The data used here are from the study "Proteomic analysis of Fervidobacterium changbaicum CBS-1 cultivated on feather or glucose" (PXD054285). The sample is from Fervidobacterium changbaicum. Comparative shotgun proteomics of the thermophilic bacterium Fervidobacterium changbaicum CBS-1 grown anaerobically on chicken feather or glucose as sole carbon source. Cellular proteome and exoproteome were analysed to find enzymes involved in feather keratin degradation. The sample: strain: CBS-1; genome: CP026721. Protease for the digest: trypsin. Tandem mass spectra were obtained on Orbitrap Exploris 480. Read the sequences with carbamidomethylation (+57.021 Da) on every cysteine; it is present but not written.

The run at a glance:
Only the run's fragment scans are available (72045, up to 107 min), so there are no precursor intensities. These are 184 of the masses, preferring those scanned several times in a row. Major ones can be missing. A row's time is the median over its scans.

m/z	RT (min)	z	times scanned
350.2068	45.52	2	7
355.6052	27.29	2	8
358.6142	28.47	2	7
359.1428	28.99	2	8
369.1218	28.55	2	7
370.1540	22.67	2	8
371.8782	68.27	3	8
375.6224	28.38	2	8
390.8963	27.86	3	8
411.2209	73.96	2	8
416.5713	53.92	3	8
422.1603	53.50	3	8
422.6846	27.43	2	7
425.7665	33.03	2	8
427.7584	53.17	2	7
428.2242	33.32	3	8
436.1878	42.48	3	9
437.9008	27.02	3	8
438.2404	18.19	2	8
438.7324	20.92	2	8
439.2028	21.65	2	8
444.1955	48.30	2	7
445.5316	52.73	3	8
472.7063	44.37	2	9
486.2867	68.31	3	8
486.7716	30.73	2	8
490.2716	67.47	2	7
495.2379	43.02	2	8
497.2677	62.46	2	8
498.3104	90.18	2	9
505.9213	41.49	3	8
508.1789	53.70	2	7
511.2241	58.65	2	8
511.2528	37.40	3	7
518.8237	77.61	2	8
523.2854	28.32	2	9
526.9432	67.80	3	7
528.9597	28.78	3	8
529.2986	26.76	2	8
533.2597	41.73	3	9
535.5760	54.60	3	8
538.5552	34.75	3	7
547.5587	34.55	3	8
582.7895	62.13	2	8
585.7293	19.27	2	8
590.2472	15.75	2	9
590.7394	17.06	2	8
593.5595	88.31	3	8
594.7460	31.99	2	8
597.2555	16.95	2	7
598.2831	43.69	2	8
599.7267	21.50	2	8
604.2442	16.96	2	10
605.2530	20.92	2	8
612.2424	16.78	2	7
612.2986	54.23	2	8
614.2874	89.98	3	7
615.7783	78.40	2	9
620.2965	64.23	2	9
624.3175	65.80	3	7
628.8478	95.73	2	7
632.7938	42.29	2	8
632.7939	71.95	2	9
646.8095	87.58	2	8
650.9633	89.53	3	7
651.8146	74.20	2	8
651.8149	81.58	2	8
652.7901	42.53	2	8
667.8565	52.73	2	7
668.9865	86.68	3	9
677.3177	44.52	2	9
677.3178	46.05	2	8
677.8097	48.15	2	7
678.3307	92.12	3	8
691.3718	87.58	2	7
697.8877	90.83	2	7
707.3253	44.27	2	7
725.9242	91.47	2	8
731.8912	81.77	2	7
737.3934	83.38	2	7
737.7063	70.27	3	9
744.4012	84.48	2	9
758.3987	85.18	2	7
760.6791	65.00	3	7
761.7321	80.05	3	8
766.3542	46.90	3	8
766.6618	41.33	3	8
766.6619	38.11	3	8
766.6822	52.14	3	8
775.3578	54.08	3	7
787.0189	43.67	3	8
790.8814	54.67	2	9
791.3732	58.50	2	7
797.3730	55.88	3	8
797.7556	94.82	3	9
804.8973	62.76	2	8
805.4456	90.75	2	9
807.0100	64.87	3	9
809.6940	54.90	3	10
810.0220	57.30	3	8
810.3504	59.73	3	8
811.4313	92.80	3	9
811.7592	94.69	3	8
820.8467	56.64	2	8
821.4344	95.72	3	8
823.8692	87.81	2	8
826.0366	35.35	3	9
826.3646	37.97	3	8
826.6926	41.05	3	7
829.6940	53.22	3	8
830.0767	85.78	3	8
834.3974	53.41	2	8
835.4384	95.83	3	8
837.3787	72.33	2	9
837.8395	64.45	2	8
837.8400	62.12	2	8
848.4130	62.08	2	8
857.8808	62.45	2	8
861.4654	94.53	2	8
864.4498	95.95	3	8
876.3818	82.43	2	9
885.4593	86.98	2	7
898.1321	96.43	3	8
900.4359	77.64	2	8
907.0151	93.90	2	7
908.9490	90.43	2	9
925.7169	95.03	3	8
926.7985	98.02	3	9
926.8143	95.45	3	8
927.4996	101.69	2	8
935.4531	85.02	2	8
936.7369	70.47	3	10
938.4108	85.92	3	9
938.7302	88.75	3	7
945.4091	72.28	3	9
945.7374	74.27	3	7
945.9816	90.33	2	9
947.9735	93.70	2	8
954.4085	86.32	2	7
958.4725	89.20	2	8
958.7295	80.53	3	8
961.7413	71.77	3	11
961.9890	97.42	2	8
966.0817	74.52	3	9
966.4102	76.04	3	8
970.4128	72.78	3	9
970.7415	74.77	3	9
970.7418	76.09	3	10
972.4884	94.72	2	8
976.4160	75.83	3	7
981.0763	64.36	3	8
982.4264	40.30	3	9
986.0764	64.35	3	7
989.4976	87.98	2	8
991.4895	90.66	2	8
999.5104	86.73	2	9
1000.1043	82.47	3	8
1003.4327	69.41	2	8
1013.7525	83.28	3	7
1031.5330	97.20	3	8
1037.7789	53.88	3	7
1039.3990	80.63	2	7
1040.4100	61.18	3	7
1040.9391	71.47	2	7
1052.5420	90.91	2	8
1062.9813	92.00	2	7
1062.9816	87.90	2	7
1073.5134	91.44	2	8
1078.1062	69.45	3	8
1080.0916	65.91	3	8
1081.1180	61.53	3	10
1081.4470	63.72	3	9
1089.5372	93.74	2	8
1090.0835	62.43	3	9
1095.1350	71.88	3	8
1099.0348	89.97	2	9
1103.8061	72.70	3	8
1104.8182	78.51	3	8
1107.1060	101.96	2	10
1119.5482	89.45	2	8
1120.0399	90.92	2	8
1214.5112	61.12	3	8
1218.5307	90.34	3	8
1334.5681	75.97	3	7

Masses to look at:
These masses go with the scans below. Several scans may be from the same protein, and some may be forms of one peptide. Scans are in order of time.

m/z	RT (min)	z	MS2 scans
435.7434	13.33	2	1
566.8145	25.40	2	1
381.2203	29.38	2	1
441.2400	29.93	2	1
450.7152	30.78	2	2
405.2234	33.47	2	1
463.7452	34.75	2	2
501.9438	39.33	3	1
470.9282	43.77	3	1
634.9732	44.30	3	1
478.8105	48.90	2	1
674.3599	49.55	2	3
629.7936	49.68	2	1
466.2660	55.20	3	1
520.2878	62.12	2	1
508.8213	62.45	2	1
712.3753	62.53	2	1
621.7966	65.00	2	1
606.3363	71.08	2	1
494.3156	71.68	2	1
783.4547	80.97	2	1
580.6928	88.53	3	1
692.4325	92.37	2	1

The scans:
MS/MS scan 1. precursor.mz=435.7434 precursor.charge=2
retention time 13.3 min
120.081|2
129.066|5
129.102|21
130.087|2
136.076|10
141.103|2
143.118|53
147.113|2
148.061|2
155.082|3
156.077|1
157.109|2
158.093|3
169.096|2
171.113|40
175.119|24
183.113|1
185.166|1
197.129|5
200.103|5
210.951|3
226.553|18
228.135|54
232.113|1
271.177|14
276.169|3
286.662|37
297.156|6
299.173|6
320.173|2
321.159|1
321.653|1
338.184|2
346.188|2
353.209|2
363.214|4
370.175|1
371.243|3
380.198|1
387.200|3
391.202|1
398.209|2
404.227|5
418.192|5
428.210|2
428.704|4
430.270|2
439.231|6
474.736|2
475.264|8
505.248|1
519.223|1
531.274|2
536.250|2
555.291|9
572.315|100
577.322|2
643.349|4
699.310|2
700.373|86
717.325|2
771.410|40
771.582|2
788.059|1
Ranking: {"VAGAPAQTR": 0.99}
Peak assignments: int. AG at 129.066 | int. AP-CO at 141.103 | a(2) at 143.118 | y(1)-H2O at 157.109 | y(1)-NH3 at 158.093 | int. AP at 169.096 | b(2) at 171.113 | y(1) at 175.119 | int. AQ at 200.103 | b(3) at 228.135 | a(4) at 271.177 | y(2) at 276.169 | y(5)²⁺ at 286.662 | int. PAQ at 297.156 | b(4) at 299.173 | y(3)-NH3 at 387.200 | y(3) at 404.227 | y(4) at 475.264 | y(5)-NH3 at 555.291 | y(5) at 572.315 | y(6) at 643.349 | y(7) at 700.373 | y(8) at 771.410

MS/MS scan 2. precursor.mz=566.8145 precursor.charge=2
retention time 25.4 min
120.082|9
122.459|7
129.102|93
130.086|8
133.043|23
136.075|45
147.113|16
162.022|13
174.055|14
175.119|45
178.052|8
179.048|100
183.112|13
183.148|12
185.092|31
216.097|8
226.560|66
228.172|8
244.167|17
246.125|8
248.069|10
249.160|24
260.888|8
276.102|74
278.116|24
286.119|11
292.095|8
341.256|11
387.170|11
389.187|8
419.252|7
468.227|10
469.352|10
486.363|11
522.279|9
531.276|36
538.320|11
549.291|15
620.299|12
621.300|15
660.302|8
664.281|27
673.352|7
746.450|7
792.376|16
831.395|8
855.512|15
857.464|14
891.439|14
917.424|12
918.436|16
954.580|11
Ranking: {"KLVKPGMTVC": 0.99}
Peak assignments: immonium C(cam) at 133.043 | y(1) at 179.048 | y(2) at 278.116 | b(3) at 341.256 | int. PGMT at 387.170 | int. GMTV at 389.187 | b(8)-H2O²⁺ at 419.252 | b(4) at 469.352 | y(6) at 664.281 | y(7) at 792.376 | b(8) at 855.512 | y(8) at 891.439 | b(9) at 954.580

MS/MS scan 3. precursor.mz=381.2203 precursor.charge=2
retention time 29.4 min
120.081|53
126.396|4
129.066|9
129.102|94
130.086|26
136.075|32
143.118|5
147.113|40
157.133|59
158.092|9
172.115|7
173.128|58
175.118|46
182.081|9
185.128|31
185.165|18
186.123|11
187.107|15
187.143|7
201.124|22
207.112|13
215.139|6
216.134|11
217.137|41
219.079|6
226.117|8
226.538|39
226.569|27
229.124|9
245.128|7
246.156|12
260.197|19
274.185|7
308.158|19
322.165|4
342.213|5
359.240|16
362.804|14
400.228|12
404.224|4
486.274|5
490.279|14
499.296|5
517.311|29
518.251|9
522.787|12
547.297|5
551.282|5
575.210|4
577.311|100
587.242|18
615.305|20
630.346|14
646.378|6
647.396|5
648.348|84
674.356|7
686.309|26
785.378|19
Ranking: {"IASMIAR": 0.99}
Peak assignments: a(2) at 157.133 | y(1)-NH3 at 158.092 | y(1) at 175.118 | b(2) at 185.128 | y(2) at 246.156 | y(3)-NH3 at 342.213 | y(3) at 359.240 | y(4) at 490.279 | y(5) at 577.311 | y(6) at 648.348

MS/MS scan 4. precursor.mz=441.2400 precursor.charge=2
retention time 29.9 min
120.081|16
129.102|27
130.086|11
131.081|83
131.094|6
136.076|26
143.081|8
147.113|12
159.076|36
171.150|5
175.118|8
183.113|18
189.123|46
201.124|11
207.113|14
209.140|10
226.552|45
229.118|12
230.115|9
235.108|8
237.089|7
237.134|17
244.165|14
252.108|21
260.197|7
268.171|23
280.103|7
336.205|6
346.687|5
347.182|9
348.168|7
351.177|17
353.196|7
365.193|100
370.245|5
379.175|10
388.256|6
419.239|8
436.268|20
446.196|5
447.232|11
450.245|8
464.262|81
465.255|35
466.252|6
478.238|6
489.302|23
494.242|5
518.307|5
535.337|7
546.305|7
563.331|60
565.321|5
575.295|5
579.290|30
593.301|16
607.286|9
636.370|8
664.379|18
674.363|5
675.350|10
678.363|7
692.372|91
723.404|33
Ranking: {"SASFTQIK": 0.90}
Peak assignments: immonium F at 120.081 | y(1)-H2O at 129.102 | y(1)-NH3 at 130.086 | a(2) at 131.081 | y(1) at 147.113 | b(2) at 159.076 | y(2) at 260.197 | y(6)-H2O²⁺ at 353.196 | y(3)-H2O at 370.245 | y(3) at 388.256 | y(4) at 489.302 | y(5) at 636.370 | y(6) at 723.404

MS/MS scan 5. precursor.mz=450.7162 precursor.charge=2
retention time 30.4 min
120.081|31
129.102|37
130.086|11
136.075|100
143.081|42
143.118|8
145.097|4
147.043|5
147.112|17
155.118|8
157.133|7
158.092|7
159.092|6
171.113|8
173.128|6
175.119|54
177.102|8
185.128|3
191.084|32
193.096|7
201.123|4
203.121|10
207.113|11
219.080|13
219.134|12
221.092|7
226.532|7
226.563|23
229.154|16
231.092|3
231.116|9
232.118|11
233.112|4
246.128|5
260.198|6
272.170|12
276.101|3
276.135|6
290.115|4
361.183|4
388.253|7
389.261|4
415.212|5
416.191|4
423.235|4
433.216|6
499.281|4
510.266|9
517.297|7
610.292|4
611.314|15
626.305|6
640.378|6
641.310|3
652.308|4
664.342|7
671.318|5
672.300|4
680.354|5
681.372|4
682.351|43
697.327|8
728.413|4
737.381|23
Ranking: {"SMATSFTR": 0.98}
Peak assignments: immonium F at 120.081 | y(1)-NH3 at 158.092 | y(1) at 175.119 | a(2) at 191.084 | b(2) at 219.080 | b(3) at 290.115 | y(3) at 423.235 | y(4) at 510.266 | y(5) at 611.314 | y(6)-H2O at 664.342 | y(6) at 682.351

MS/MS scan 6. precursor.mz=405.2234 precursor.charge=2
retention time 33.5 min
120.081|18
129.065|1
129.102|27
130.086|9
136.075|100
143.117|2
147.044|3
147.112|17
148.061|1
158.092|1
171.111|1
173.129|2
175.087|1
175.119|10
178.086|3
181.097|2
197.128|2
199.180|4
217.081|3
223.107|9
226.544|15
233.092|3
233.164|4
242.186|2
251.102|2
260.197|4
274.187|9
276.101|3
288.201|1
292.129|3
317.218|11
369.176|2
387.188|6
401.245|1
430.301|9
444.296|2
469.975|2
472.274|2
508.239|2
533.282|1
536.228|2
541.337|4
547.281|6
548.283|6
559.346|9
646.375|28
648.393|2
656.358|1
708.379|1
Ranking: {"YSEIGLK": 0.95}
Peak assignments: y(1)-H2O at 129.102 | y(1)-NH3 at 130.086 | immonium Y at 136.075 | int. IG-CO at 143.117 | y(1) at 147.112 | int. IG at 171.111 | int. SE at 217.081 | a(2) at 223.107 | b(2)-H2O at 233.092 | y(2)-H2O at 242.186 | b(2) at 251.102 | y(2) at 260.197 | y(3) at 317.218 | int. SEIG at 387.188 | y(4) at 430.301 | y(5)-H2O at 541.337 | y(5) at 559.346 | y(6) at 646.375

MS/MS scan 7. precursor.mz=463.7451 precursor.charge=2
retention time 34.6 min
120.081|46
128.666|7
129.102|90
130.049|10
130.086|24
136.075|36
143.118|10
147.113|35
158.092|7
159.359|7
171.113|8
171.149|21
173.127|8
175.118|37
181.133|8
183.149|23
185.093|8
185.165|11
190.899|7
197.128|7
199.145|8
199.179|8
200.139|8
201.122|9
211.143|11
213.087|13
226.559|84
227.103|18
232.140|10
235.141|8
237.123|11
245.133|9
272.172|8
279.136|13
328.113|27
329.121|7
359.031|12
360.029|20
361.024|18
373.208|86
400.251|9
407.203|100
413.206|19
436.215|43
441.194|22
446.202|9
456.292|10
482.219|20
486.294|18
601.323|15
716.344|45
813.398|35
Ranking: {"LPDDIPEK": 0.99}
Peak assignments: y(1)-H2O at 129.102 | y(1)-NH3 at 130.086 | y(1) at 147.113 | a(2) at 183.149 | b(2) at 211.143 | int. PDD at 328.113 | y(3) at 373.208 | y(7)²⁺ at 407.203 | a(4) at 413.206 | b(4) at 441.194 | y(4) at 486.294 | y(5) at 601.323 | y(6) at 716.344 | y(7) at 813.398

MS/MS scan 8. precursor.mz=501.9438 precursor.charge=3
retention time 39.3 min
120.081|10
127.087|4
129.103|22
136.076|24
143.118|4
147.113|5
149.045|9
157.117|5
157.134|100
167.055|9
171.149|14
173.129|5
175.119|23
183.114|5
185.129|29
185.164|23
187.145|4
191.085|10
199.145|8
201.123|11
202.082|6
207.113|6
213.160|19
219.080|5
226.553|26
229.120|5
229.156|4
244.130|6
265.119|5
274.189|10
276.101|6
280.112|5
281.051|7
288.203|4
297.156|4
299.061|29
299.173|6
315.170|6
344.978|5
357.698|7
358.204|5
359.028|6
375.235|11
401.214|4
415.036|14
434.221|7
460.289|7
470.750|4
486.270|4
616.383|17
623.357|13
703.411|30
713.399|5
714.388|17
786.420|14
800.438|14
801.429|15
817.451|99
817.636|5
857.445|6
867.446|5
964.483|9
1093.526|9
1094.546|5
Ranking: {"VIVVEYSPENAKR": 0.99}
Peak assignments: immonium Y at 136.076 | y(1) at 175.119 | a(2) at 185.164 | b(2) at 213.160 | y(6)²⁺ at 357.698 | y(7)²⁺ at 401.214 | y(6) at 714.388 | y(8) at 964.483 | y(9) at 1093.526
Probably co-isolated: AINSLQSIR, 2+, precursor 501.29. Ions: b(2) at 185.129 | y(2) at 288.203 | b(3) at 299.173 | y(3) at 375.235 | y(6) at 703.411 | y(7) at 817.451

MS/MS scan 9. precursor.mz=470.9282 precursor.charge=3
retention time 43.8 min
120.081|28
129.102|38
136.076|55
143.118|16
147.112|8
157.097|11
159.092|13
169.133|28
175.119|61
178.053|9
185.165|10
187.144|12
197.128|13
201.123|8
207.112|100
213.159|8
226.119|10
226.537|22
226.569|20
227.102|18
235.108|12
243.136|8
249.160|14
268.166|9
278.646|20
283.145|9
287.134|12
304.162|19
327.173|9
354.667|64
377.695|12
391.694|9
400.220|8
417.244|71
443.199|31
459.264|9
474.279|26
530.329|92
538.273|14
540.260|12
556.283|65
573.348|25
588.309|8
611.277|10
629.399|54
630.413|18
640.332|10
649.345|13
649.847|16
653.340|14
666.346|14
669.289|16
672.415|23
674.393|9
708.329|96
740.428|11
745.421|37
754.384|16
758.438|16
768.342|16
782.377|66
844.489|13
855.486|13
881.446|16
Ranking: {"IGRNDPEVILER": 0.99}
Peak assignments: a(2) at 143.118 | y(1) at 175.119 | b(5)²⁺ at 278.646 | y(2)-NH3 at 287.134 | y(2) at 304.162 | b(6)²⁺ at 327.173 | b(7)²⁺ at 391.694 | y(3)-NH3 at 400.220 | y(3) at 417.244 | int. GRND at 443.199 | y(4) at 530.329 | b(5)-H2O at 538.273 | b(5) at 556.283 | y(5) at 629.399 | y(11)-H2O²⁺ at 640.332 | y(11)²⁺ at 649.345 | y(11)²⁺+i at 649.847 | b(6) at 653.340 | y(6)-H2O at 740.428 | a(7) at 754.384 | y(6) at 758.438 | b(7) at 782.377 | y(7) at 855.486 | b(8) at 881.446

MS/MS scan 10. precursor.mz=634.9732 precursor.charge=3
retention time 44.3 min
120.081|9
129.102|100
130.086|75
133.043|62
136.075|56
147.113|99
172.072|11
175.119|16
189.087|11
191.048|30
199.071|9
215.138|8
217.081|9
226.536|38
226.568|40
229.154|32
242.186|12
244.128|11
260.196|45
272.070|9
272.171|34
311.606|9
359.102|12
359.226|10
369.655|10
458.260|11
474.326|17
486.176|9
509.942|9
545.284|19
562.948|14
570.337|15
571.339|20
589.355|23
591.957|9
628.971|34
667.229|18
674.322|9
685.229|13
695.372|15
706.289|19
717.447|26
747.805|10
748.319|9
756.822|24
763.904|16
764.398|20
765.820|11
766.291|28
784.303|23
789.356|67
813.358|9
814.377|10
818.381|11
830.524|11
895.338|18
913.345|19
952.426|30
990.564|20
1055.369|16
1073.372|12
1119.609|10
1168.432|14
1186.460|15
Ranking: {"ESCHGNVECIKDTILK": 0.99}
Peak assignments: y(1)-H2O at 129.102 | y(1)-NH3 at 130.086 | immonium C(cam) at 133.043 | y(1) at 147.113 | int. GN at 172.072 | a(2) at 189.087 | b(2)-H2O at 199.071 | int. TI at 215.138 | b(2) at 217.081 | y(4)-NH3²⁺ at 229.154 | y(2)-H2O at 242.186 | int. KD at 244.128 | y(2) at 260.196 | b(3)-H2O at 359.102 | y(6)²⁺ at 359.226 | int. IKDT at 458.260 | y(4) at 474.326 | y(14)³⁺ at 562.948 | y(5)-H2O at 571.339 | y(5) at 589.355 | y(15)³⁺ at 591.957 | p-H2O³⁺ at 628.971 | b(6)-H2O at 667.229 | b(6) at 685.229 | y(12)²⁺ at 695.372 | b(12)-H2O²⁺ at 706.289 | y(6) at 717.447 | b(13)-H2O²⁺ at 756.822 | y(13)²⁺ at 763.904 | b(13)²⁺ at 765.820 | b(7)-H2O at 766.291 | b(7) at 784.303 | b(14)-H2O²⁺ at 813.358 | y(7) at 830.524 | b(8)-H2O at 895.338 | b(8) at 913.345 | y(8) at 990.564 | b(9)-H2O at 1055.369 | b(9) at 1073.372 | y(9) at 1119.609 | b(10)-H2O at 1168.432 | b(10) at 1186.460

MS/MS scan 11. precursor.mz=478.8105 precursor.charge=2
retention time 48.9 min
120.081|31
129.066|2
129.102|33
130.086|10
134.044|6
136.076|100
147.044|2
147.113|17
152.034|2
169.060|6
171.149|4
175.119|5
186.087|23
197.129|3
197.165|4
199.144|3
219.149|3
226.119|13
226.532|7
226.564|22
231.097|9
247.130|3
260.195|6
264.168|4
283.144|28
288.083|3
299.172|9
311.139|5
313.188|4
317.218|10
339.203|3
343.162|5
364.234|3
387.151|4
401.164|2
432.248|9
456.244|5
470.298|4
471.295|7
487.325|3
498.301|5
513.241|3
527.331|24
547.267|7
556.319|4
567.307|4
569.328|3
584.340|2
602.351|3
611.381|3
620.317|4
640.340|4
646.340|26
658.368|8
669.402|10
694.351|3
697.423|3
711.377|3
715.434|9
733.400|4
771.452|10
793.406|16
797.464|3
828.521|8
Ranking: {"KLIDNILK": 0.90}
Peak assignments: y(1)-H2O at 129.102 | y(1)-NH3 at 130.086 | y(1) at 147.113 | y(2) at 260.195 | b(4) at 470.298 | y(4) at 487.325 | b(5)-NH3 at 567.307 | b(5) at 584.340 | y(5) at 602.351 | b(6) at 697.423 | y(6) at 715.434 | y(7) at 828.521

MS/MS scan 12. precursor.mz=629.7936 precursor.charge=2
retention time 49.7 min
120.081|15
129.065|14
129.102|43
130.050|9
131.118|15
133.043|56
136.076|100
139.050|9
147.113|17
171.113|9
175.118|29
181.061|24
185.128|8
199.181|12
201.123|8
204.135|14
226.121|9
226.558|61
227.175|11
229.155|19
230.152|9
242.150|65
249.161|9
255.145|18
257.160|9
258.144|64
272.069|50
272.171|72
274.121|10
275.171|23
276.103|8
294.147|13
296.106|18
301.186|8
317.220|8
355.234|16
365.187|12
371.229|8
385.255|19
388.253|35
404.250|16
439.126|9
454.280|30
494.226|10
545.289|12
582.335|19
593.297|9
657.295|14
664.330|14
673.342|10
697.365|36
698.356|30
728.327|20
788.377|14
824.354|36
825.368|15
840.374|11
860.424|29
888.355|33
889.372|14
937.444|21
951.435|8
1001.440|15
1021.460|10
Ranking: {"SGILCAYEAM(+15.99)K": 0.99}
Peak assignments: y(1)-H2O at 129.102 | immonium C(cam) at 133.043 | immonium Y at 136.076 | y(1) at 147.113 | a(3) at 230.152 | b(3) at 258.144 | y(2) at 294.147 | y(3)-CH4SO at 301.186 | y(3) at 365.187 | b(4) at 371.229 | y(4) at 494.226 | y(5) at 657.295 | y(6)-CH4SO at 664.330 | y(6) at 728.327 | y(7)-CH4SO at 824.354 | y(7) at 888.355 | y(8)-CH4SO at 937.444 | y(8) at 1001.440

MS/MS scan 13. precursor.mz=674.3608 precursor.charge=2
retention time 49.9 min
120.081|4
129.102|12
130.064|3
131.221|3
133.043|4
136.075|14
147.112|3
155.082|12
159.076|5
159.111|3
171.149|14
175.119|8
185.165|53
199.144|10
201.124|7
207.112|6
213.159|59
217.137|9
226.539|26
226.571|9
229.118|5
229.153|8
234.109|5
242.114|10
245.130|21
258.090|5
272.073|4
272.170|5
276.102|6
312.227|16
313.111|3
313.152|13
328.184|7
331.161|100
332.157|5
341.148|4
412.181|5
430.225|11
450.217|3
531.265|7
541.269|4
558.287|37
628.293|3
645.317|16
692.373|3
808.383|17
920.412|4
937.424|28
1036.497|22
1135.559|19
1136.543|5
Relative to scan 8, this peptide measures about 156.10 Da lighter. Recurring here: that scan's b(2). Shifted by that mass: that scan's y(6) to 558.287 (y(5) here), y(8) to 808.383 (y(7) here), y(9) to 937.424 (y(8) here).
Ranking: {"VIVVEYSPENAK": 0.99}
Peak assignments: y(1)-H2O at 129.102 | immonium Y at 136.075 | y(1) at 147.112 | int. VV-CO at 171.149 | a(2) at 185.165 | int. VV at 199.144 | y(2)-NH3 at 201.124 | b(2) at 213.159 | int. VE at 229.118 | b(3) at 312.227 | int. VVE at 328.184 | int. PENA at 412.181 | y(5) at 558.287 | y(6)-NH3 at 628.293 | y(6) at 645.317 | y(7) at 808.383 | y(8) at 937.424 | y(9) at 1036.497 | y(10) at 1135.559

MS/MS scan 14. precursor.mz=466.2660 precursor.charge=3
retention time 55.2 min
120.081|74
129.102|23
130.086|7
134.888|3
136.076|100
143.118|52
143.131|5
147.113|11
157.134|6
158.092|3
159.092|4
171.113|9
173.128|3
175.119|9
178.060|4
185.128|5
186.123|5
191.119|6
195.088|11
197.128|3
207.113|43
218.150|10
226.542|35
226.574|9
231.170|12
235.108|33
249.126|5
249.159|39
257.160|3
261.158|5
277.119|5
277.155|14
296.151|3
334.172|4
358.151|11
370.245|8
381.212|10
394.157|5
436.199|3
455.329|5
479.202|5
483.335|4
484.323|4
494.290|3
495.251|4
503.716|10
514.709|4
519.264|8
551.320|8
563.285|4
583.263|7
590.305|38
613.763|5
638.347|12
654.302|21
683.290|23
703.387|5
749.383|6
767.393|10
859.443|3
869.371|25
Ranking: {"GKAILFESGIYAK": 0.99}
Peak assignments: b(3)-H2O²⁺ at 120.081 | y(1)-H2O at 129.102 | y(1)-NH3 at 130.086 | immonium Y at 136.076 | y(1) at 147.113 | b(2) at 186.123 | y(2) at 218.150 | b(3) at 257.160 | b(4) at 370.245 | y(3) at 381.212 | b(5) at 483.335 | y(5) at 551.320 | y(6) at 638.347 | y(7)-H2O at 749.383 | y(7) at 767.393

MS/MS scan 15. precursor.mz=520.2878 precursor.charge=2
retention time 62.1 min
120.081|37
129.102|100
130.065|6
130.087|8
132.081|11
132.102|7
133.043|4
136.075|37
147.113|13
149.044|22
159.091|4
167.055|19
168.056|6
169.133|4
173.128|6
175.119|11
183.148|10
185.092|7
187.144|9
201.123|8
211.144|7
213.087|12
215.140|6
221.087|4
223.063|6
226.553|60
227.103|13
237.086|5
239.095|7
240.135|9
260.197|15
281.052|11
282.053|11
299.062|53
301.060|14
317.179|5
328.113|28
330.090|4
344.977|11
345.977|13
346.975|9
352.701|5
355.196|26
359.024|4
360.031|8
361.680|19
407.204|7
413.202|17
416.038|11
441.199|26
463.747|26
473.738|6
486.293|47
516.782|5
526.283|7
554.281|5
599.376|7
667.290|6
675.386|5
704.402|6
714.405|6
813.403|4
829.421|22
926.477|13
Relative to scan 7, this peptide measures about 113.09 Da heavier. Recurring here: scan 7's b(2) and b(4). Moved by the same mass: scan 7's y(1) to 260.197 (y(2) here), y(3) to 486.293 (y(4) here), y(4) to 599.376 (y(5) here), y(5) to 714.405 (y(6) here), y(6) to 829.421 (y(7) here).
Ranking: {"LPDDIPEKL": 0.99}
Peak assignments: y(1) at 132.102 | a(2) at 183.148 | b(2) at 211.144 | y(2) at 260.197 | int. PDD at 328.113 | int. PEK at 355.196 | a(4) at 413.202 | b(4) at 441.199 | y(8)²⁺ at 463.747 | y(4) at 486.293 | a(5) at 526.283 | b(5) at 554.281 | y(5) at 599.376 | int. PDDIPE at 667.290 | y(6) at 714.405 | y(7) at 829.421 | y(8) at 926.477

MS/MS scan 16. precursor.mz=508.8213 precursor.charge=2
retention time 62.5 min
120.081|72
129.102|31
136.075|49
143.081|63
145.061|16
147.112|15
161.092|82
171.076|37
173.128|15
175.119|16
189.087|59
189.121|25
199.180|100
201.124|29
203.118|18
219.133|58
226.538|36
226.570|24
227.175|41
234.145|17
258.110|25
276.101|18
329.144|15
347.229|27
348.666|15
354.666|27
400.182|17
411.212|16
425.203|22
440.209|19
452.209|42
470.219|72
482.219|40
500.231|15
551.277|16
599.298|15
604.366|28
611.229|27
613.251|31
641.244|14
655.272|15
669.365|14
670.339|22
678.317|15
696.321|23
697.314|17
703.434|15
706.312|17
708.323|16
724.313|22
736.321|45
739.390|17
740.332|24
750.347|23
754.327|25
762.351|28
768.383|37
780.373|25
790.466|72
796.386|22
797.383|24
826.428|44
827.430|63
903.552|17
Ranking: {"ILSVGTVLSK": 0.99}
Peak assignments: y(1)-H2O at 129.102 | y(1) at 147.112 | a(2) at 199.180 | b(2) at 227.175 | y(2) at 234.145 | y(3) at 347.229 | y(6) at 604.366 | y(7) at 703.434 | y(8) at 790.466 | y(9) at 903.552

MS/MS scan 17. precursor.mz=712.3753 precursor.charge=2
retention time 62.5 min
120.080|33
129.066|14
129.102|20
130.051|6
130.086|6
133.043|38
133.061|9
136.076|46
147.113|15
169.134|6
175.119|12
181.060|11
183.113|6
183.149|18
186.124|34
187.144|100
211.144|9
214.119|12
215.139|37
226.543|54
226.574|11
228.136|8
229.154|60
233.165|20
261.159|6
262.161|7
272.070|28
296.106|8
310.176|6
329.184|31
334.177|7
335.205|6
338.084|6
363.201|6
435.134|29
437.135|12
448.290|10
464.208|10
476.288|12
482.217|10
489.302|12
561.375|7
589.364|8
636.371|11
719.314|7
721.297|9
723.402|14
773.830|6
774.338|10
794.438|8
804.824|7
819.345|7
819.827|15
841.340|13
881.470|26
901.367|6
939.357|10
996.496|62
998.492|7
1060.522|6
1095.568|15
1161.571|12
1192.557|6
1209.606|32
Compared with scan 4, the neutral mass is about 542.27 Da heavier. Recurring here: that scan's y(1), y(4), y(5) and y(6).
Ranking: {"TLNVDSASFTQIK": 0.99}
Peak assignments: immonium F at 120.080 | y(1)-H2O at 129.102 | y(1)-NH3 at 130.086 | y(1) at 147.113 | a(2) at 187.144 | b(2) at 215.139 | b(3) at 329.184 | y(4) at 489.302 | y(5) at 636.371 | y(6) at 723.402 | y(7) at 794.438 | y(8) at 881.470 | y(9) at 996.496 | y(10) at 1095.568 | y(11) at 1209.606

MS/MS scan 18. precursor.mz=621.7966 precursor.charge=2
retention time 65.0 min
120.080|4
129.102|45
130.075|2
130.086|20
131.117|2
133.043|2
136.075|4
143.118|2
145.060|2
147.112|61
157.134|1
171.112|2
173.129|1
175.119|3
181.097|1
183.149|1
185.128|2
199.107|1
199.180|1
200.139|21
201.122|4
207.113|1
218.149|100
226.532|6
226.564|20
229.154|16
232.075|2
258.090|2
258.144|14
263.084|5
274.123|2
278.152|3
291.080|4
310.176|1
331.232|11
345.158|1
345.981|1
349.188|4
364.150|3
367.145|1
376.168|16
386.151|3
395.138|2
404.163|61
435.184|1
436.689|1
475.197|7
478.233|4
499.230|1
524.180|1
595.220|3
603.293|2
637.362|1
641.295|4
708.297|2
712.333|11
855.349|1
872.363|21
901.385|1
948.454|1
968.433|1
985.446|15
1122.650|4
Compared with scan 12, this peptide measures about 15.99 Da lighter. The peaks in common include scan 12's b(3) and y(1). Shifted by that mass: scan 12's y(2) to 278.152, y(3) to 349.188, y(4) to 478.233, y(5) to 641.295, y(6) to 712.333.
Ranking: {"SGILCAYEAMK": 0.99}
Peak assignments: y(1)-H2O at 129.102 | y(1)-NH3 at 130.086 | immonium C(cam) at 133.043 | immonium Y at 136.075 | b(2) at 145.060 | y(1) at 147.112 | b(3) at 258.144 | y(2) at 278.152 | int. LCA at 345.158 | y(3) at 349.188 | int. AYE at 364.150 | int. CAY at 395.138 | int. AYEA at 435.184 | y(7)²⁺ at 436.689 | y(4) at 478.233 | int. CAYE at 524.180 | y(5) at 641.295 | y(6) at 712.333 | y(7) at 872.363 | y(8) at 985.446

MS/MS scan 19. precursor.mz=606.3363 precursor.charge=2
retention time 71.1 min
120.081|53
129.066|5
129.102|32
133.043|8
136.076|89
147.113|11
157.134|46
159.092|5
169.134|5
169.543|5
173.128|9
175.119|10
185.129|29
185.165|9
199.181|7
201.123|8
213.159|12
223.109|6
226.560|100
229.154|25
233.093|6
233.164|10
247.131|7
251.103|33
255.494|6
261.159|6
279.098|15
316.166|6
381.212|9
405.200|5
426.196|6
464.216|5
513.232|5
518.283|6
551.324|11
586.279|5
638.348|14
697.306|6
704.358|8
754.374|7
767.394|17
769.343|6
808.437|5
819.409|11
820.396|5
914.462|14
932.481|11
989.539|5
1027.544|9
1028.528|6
Relative to scan 14, the neutral mass is about 185.12 Da lighter. Shared peaks include scan 14's y(1), y(3), y(5), y(6) and y(7). Shifted by that mass: scan 14's b(4) to 185.129 (b(2) here).
Ranking: {"AILFESGIYAK": 0.99}
Peak assignments: immonium F at 120.081 | y(1)-H2O at 129.102 | immonium Y at 136.076 | y(1) at 147.113 | a(2) at 157.134 | b(2) at 185.129 | y(2)-NH3 at 201.123 | int. LF-CO at 233.164 | int. LF at 261.159 | y(3) at 381.212 | y(5) at 551.324 | y(6) at 638.348 | y(7) at 767.394 | y(8) at 914.462 | y(9) at 1027.544

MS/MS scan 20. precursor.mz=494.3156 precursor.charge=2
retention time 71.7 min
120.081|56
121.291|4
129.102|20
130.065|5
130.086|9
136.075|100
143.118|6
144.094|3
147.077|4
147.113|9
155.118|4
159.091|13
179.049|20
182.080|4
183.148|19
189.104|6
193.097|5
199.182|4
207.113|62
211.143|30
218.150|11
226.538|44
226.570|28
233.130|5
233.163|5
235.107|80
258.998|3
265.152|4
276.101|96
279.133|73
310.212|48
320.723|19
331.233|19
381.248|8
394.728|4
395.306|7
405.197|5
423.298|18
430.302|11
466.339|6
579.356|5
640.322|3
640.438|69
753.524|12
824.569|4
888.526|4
Ranking: {"YAIPIVIAK": 0.99}
Peak assignments: y(1)-H2O at 129.102 | y(1)-NH3 at 130.086 | immonium Y at 136.075 | y(1) at 147.113 | int. IP-CO at 183.148 | a(2) at 207.113 | int. IP at 211.143 | y(2) at 218.150 | b(2) at 235.107 | int. PIV at 310.212 | y(6)²⁺ at 320.723 | y(3) at 331.233 | int. IPIV at 423.298 | y(4) at 430.302 | y(6) at 640.438 | y(7) at 753.524

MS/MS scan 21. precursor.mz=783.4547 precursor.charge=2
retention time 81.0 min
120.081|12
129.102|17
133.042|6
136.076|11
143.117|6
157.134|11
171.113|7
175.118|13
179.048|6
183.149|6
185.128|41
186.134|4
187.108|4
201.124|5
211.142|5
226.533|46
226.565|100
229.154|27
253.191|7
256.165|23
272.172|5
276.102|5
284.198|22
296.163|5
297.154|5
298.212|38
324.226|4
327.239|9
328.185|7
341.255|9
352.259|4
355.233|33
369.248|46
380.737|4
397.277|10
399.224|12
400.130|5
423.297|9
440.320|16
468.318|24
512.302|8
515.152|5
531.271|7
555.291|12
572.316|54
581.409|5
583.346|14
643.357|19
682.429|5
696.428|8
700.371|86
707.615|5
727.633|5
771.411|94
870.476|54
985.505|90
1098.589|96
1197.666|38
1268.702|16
Against scan 1, this peptide measures about 695.42 Da heavier. The peaks in common include that scan's y(1), y(5), y(6), y(7) and y(8).
Ranking: {"LALAVLDVAGAPAQTR": 0.99}
Peak assignments: int. AV-CO at 143.117 | a(2) at 157.134 | int. AV at 171.113 | y(1) at 175.118 | b(2) at 185.128 | int. ALA at 256.165 | int. LAV at 284.198 | int. PAQ at 297.154 | b(3) at 298.212 | int. VLD at 328.185 | a(4) at 341.255 | int. ALAV at 355.233 | b(4) at 369.248 | int. LAVL at 397.277 | int. AVLD at 399.224 | a(5) at 440.320 | b(5) at 468.318 | y(5)-NH3 at 555.291 | y(5) at 572.316 | b(6) at 581.409 | y(6) at 643.357 | b(7) at 696.428 | y(7) at 700.371 | y(8) at 771.411 | y(9) at 870.476 | y(10) at 985.505 | y(11) at 1098.589 | y(12) at 1197.666 | y(13) at 1268.702

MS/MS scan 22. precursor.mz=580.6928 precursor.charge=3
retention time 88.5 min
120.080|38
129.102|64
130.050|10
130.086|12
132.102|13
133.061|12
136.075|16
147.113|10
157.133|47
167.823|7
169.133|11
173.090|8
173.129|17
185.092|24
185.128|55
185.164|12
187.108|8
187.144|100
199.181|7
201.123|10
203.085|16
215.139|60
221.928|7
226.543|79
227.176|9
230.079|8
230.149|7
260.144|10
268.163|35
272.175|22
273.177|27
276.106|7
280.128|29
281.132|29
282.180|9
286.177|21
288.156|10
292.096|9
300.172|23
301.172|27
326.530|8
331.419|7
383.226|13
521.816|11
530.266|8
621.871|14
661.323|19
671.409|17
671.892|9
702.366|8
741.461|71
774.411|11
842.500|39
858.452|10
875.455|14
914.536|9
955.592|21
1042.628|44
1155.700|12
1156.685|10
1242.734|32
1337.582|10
Ranking: {"IATLVSLSLTPLRIDK": 0.99}
Peak assignments: y(1)-H2O at 129.102 | y(1)-NH3 at 130.086 | y(1) at 147.113 | a(2) at 157.133 | b(2) at 185.128 | b(3)-H2O at 268.163 | b(3) at 286.177 | int. SLS at 288.156 | y(9)²⁺ at 521.816 | y(11)²⁺ at 621.871 | y(12)²⁺ at 671.409 | y(6) at 741.461 | y(7) at 842.500 | y(8) at 955.592 | y(9) at 1042.628 | y(10) at 1155.700 | y(11) at 1242.734

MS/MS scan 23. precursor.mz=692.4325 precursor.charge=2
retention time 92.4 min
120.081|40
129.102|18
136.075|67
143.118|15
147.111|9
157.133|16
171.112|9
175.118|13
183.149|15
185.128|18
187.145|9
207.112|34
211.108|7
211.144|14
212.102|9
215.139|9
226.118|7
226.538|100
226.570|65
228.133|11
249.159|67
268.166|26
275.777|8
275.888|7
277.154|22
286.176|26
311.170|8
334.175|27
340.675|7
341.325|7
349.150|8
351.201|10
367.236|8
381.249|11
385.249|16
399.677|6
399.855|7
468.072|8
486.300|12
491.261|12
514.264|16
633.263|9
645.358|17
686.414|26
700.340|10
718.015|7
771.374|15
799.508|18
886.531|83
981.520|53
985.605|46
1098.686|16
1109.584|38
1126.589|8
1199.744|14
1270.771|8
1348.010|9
Relative to scan 22, the neutral mass is about 356.21 Da lighter. Shared peaks include that scan's b(2) and b(3). Shifted by that mass: that scan's y(6) to 385.249 (y(3) here), y(7) to 486.300 (y(4) here), y(9) to 686.414 (y(6) here), y(10) to 799.508 (y(7) here), y(11) to 886.531 (y(8) here).
Ranking: {"IATLVSLSLTPLR": 0.99}
Peak assignments: a(2) at 157.133 | y(1) at 175.118 | b(2) at 185.128 | b(3)-H2O at 268.166 | b(3) at 286.176 | b(4)-H2O at 381.249 | y(3) at 385.249 | y(4) at 486.300 | y(6) at 686.414 | y(7) at 799.508 | y(8) at 886.531 | y(9) at 985.605 | y(10) at 1098.686 | y(11) at 1199.744 | y(12) at 1270.771

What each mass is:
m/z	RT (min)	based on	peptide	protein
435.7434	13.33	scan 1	VAGAPAQTR	L-erythro-3,5-diaminohexanoate dehydrogenase (A0ABX5QPB2)
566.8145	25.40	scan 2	KLVKPGMTVC	L-erythro-3,5-diaminohexanoate dehydrogenase (A0ABX5QPB2)
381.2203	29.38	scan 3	IASMIAR	thiI
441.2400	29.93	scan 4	SASFTQIK	L-erythro-3,5-diaminohexanoate dehydrogenase (A0ABX5QPB2)
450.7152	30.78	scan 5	SMATSFTR	L-erythro-3,5-diaminohexanoate dehydrogenase (A0ABX5QPB2)
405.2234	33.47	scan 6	YSEIGLK	thiI
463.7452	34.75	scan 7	LPDDIPEK	L-erythro-3,5-diaminohexanoate dehydrogenase (A0ABX5QPB2)
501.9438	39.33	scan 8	VIVVEYSPENAKR	L-erythro-3,5-diaminohexanoate dehydrogenase (A0ABX5QPB2)
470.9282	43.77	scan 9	IGRNDPEVILER	thiI
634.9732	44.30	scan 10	ESCHGNVECIKDTILK	L-erythro-3,5-diaminohexanoate dehydrogenase (A0ABX5QPB2)
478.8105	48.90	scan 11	KLIDNILK	thiI
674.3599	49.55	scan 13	VIVVEYSPENAK	L-erythro-3,5-diaminohexanoate dehydrogenase (A0ABX5QPB2)
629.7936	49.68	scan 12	SGILCAYEAM(+15.99)K	L-erythro-3,5-diaminohexanoate dehydrogenase (A0ABX5QPB2)
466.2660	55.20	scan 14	GKAILFESGIYAK	L-erythro-3,5-diaminohexanoate dehydrogenase (A0ABX5QPB2)
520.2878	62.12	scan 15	LPDDIPEKL	L-erythro-3,5-diaminohexanoate dehydrogenase (A0ABX5QPB2)
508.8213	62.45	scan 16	ILSVGTVLSK	thiI
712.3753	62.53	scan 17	TLNVDSASFTQIK	L-erythro-3,5-diaminohexanoate dehydrogenase (A0ABX5QPB2)
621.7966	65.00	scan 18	SGILCAYEAMK	L-erythro-3,5-diaminohexanoate dehydrogenase (A0ABX5QPB2)
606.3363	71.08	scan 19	AILFESGIYAK	L-erythro-3,5-diaminohexanoate dehydrogenase (A0ABX5QPB2)
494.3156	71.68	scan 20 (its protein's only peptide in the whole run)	YAIPIVIAK	rpoZ (rests on one peptide)
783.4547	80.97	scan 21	LALAVLDVAGAPAQTR	L-erythro-3,5-diaminohexanoate dehydrogenase (A0ABX5QPB2)
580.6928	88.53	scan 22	IATLVSLSLTPLRIDK	L-erythro-3,5-diaminohexanoate dehydrogenase (A0ABX5QPB2)
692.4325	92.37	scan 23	IATLVSLSLTPLR	L-erythro-3,5-diaminohexanoate dehydrogenase (A0ABX5QPB2)

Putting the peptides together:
- Scans 1, 2, 4, 5, 7, 8, 10, 12, 13, 14, 15, 17, 18, 19, 21, 22 and 23: 16 peptides of L-erythro-3,5-diaminohexanoate dehydrogenase (CBS1_00035, A0ABX5QPB2). These scans cover residues 45-73, 113-128, 143-189, 197-207, 215-227 and 291-298 of its 345 residues.
- Scans 3, 6, 9, 11 and 16: 5 peptides of Probable tRNA sulfurtransferase (thiI, A0ABX5QPP9). These scans cover residues 9-15, 25-32, 50-61, 220-229 and 269-275 of its 391 residues.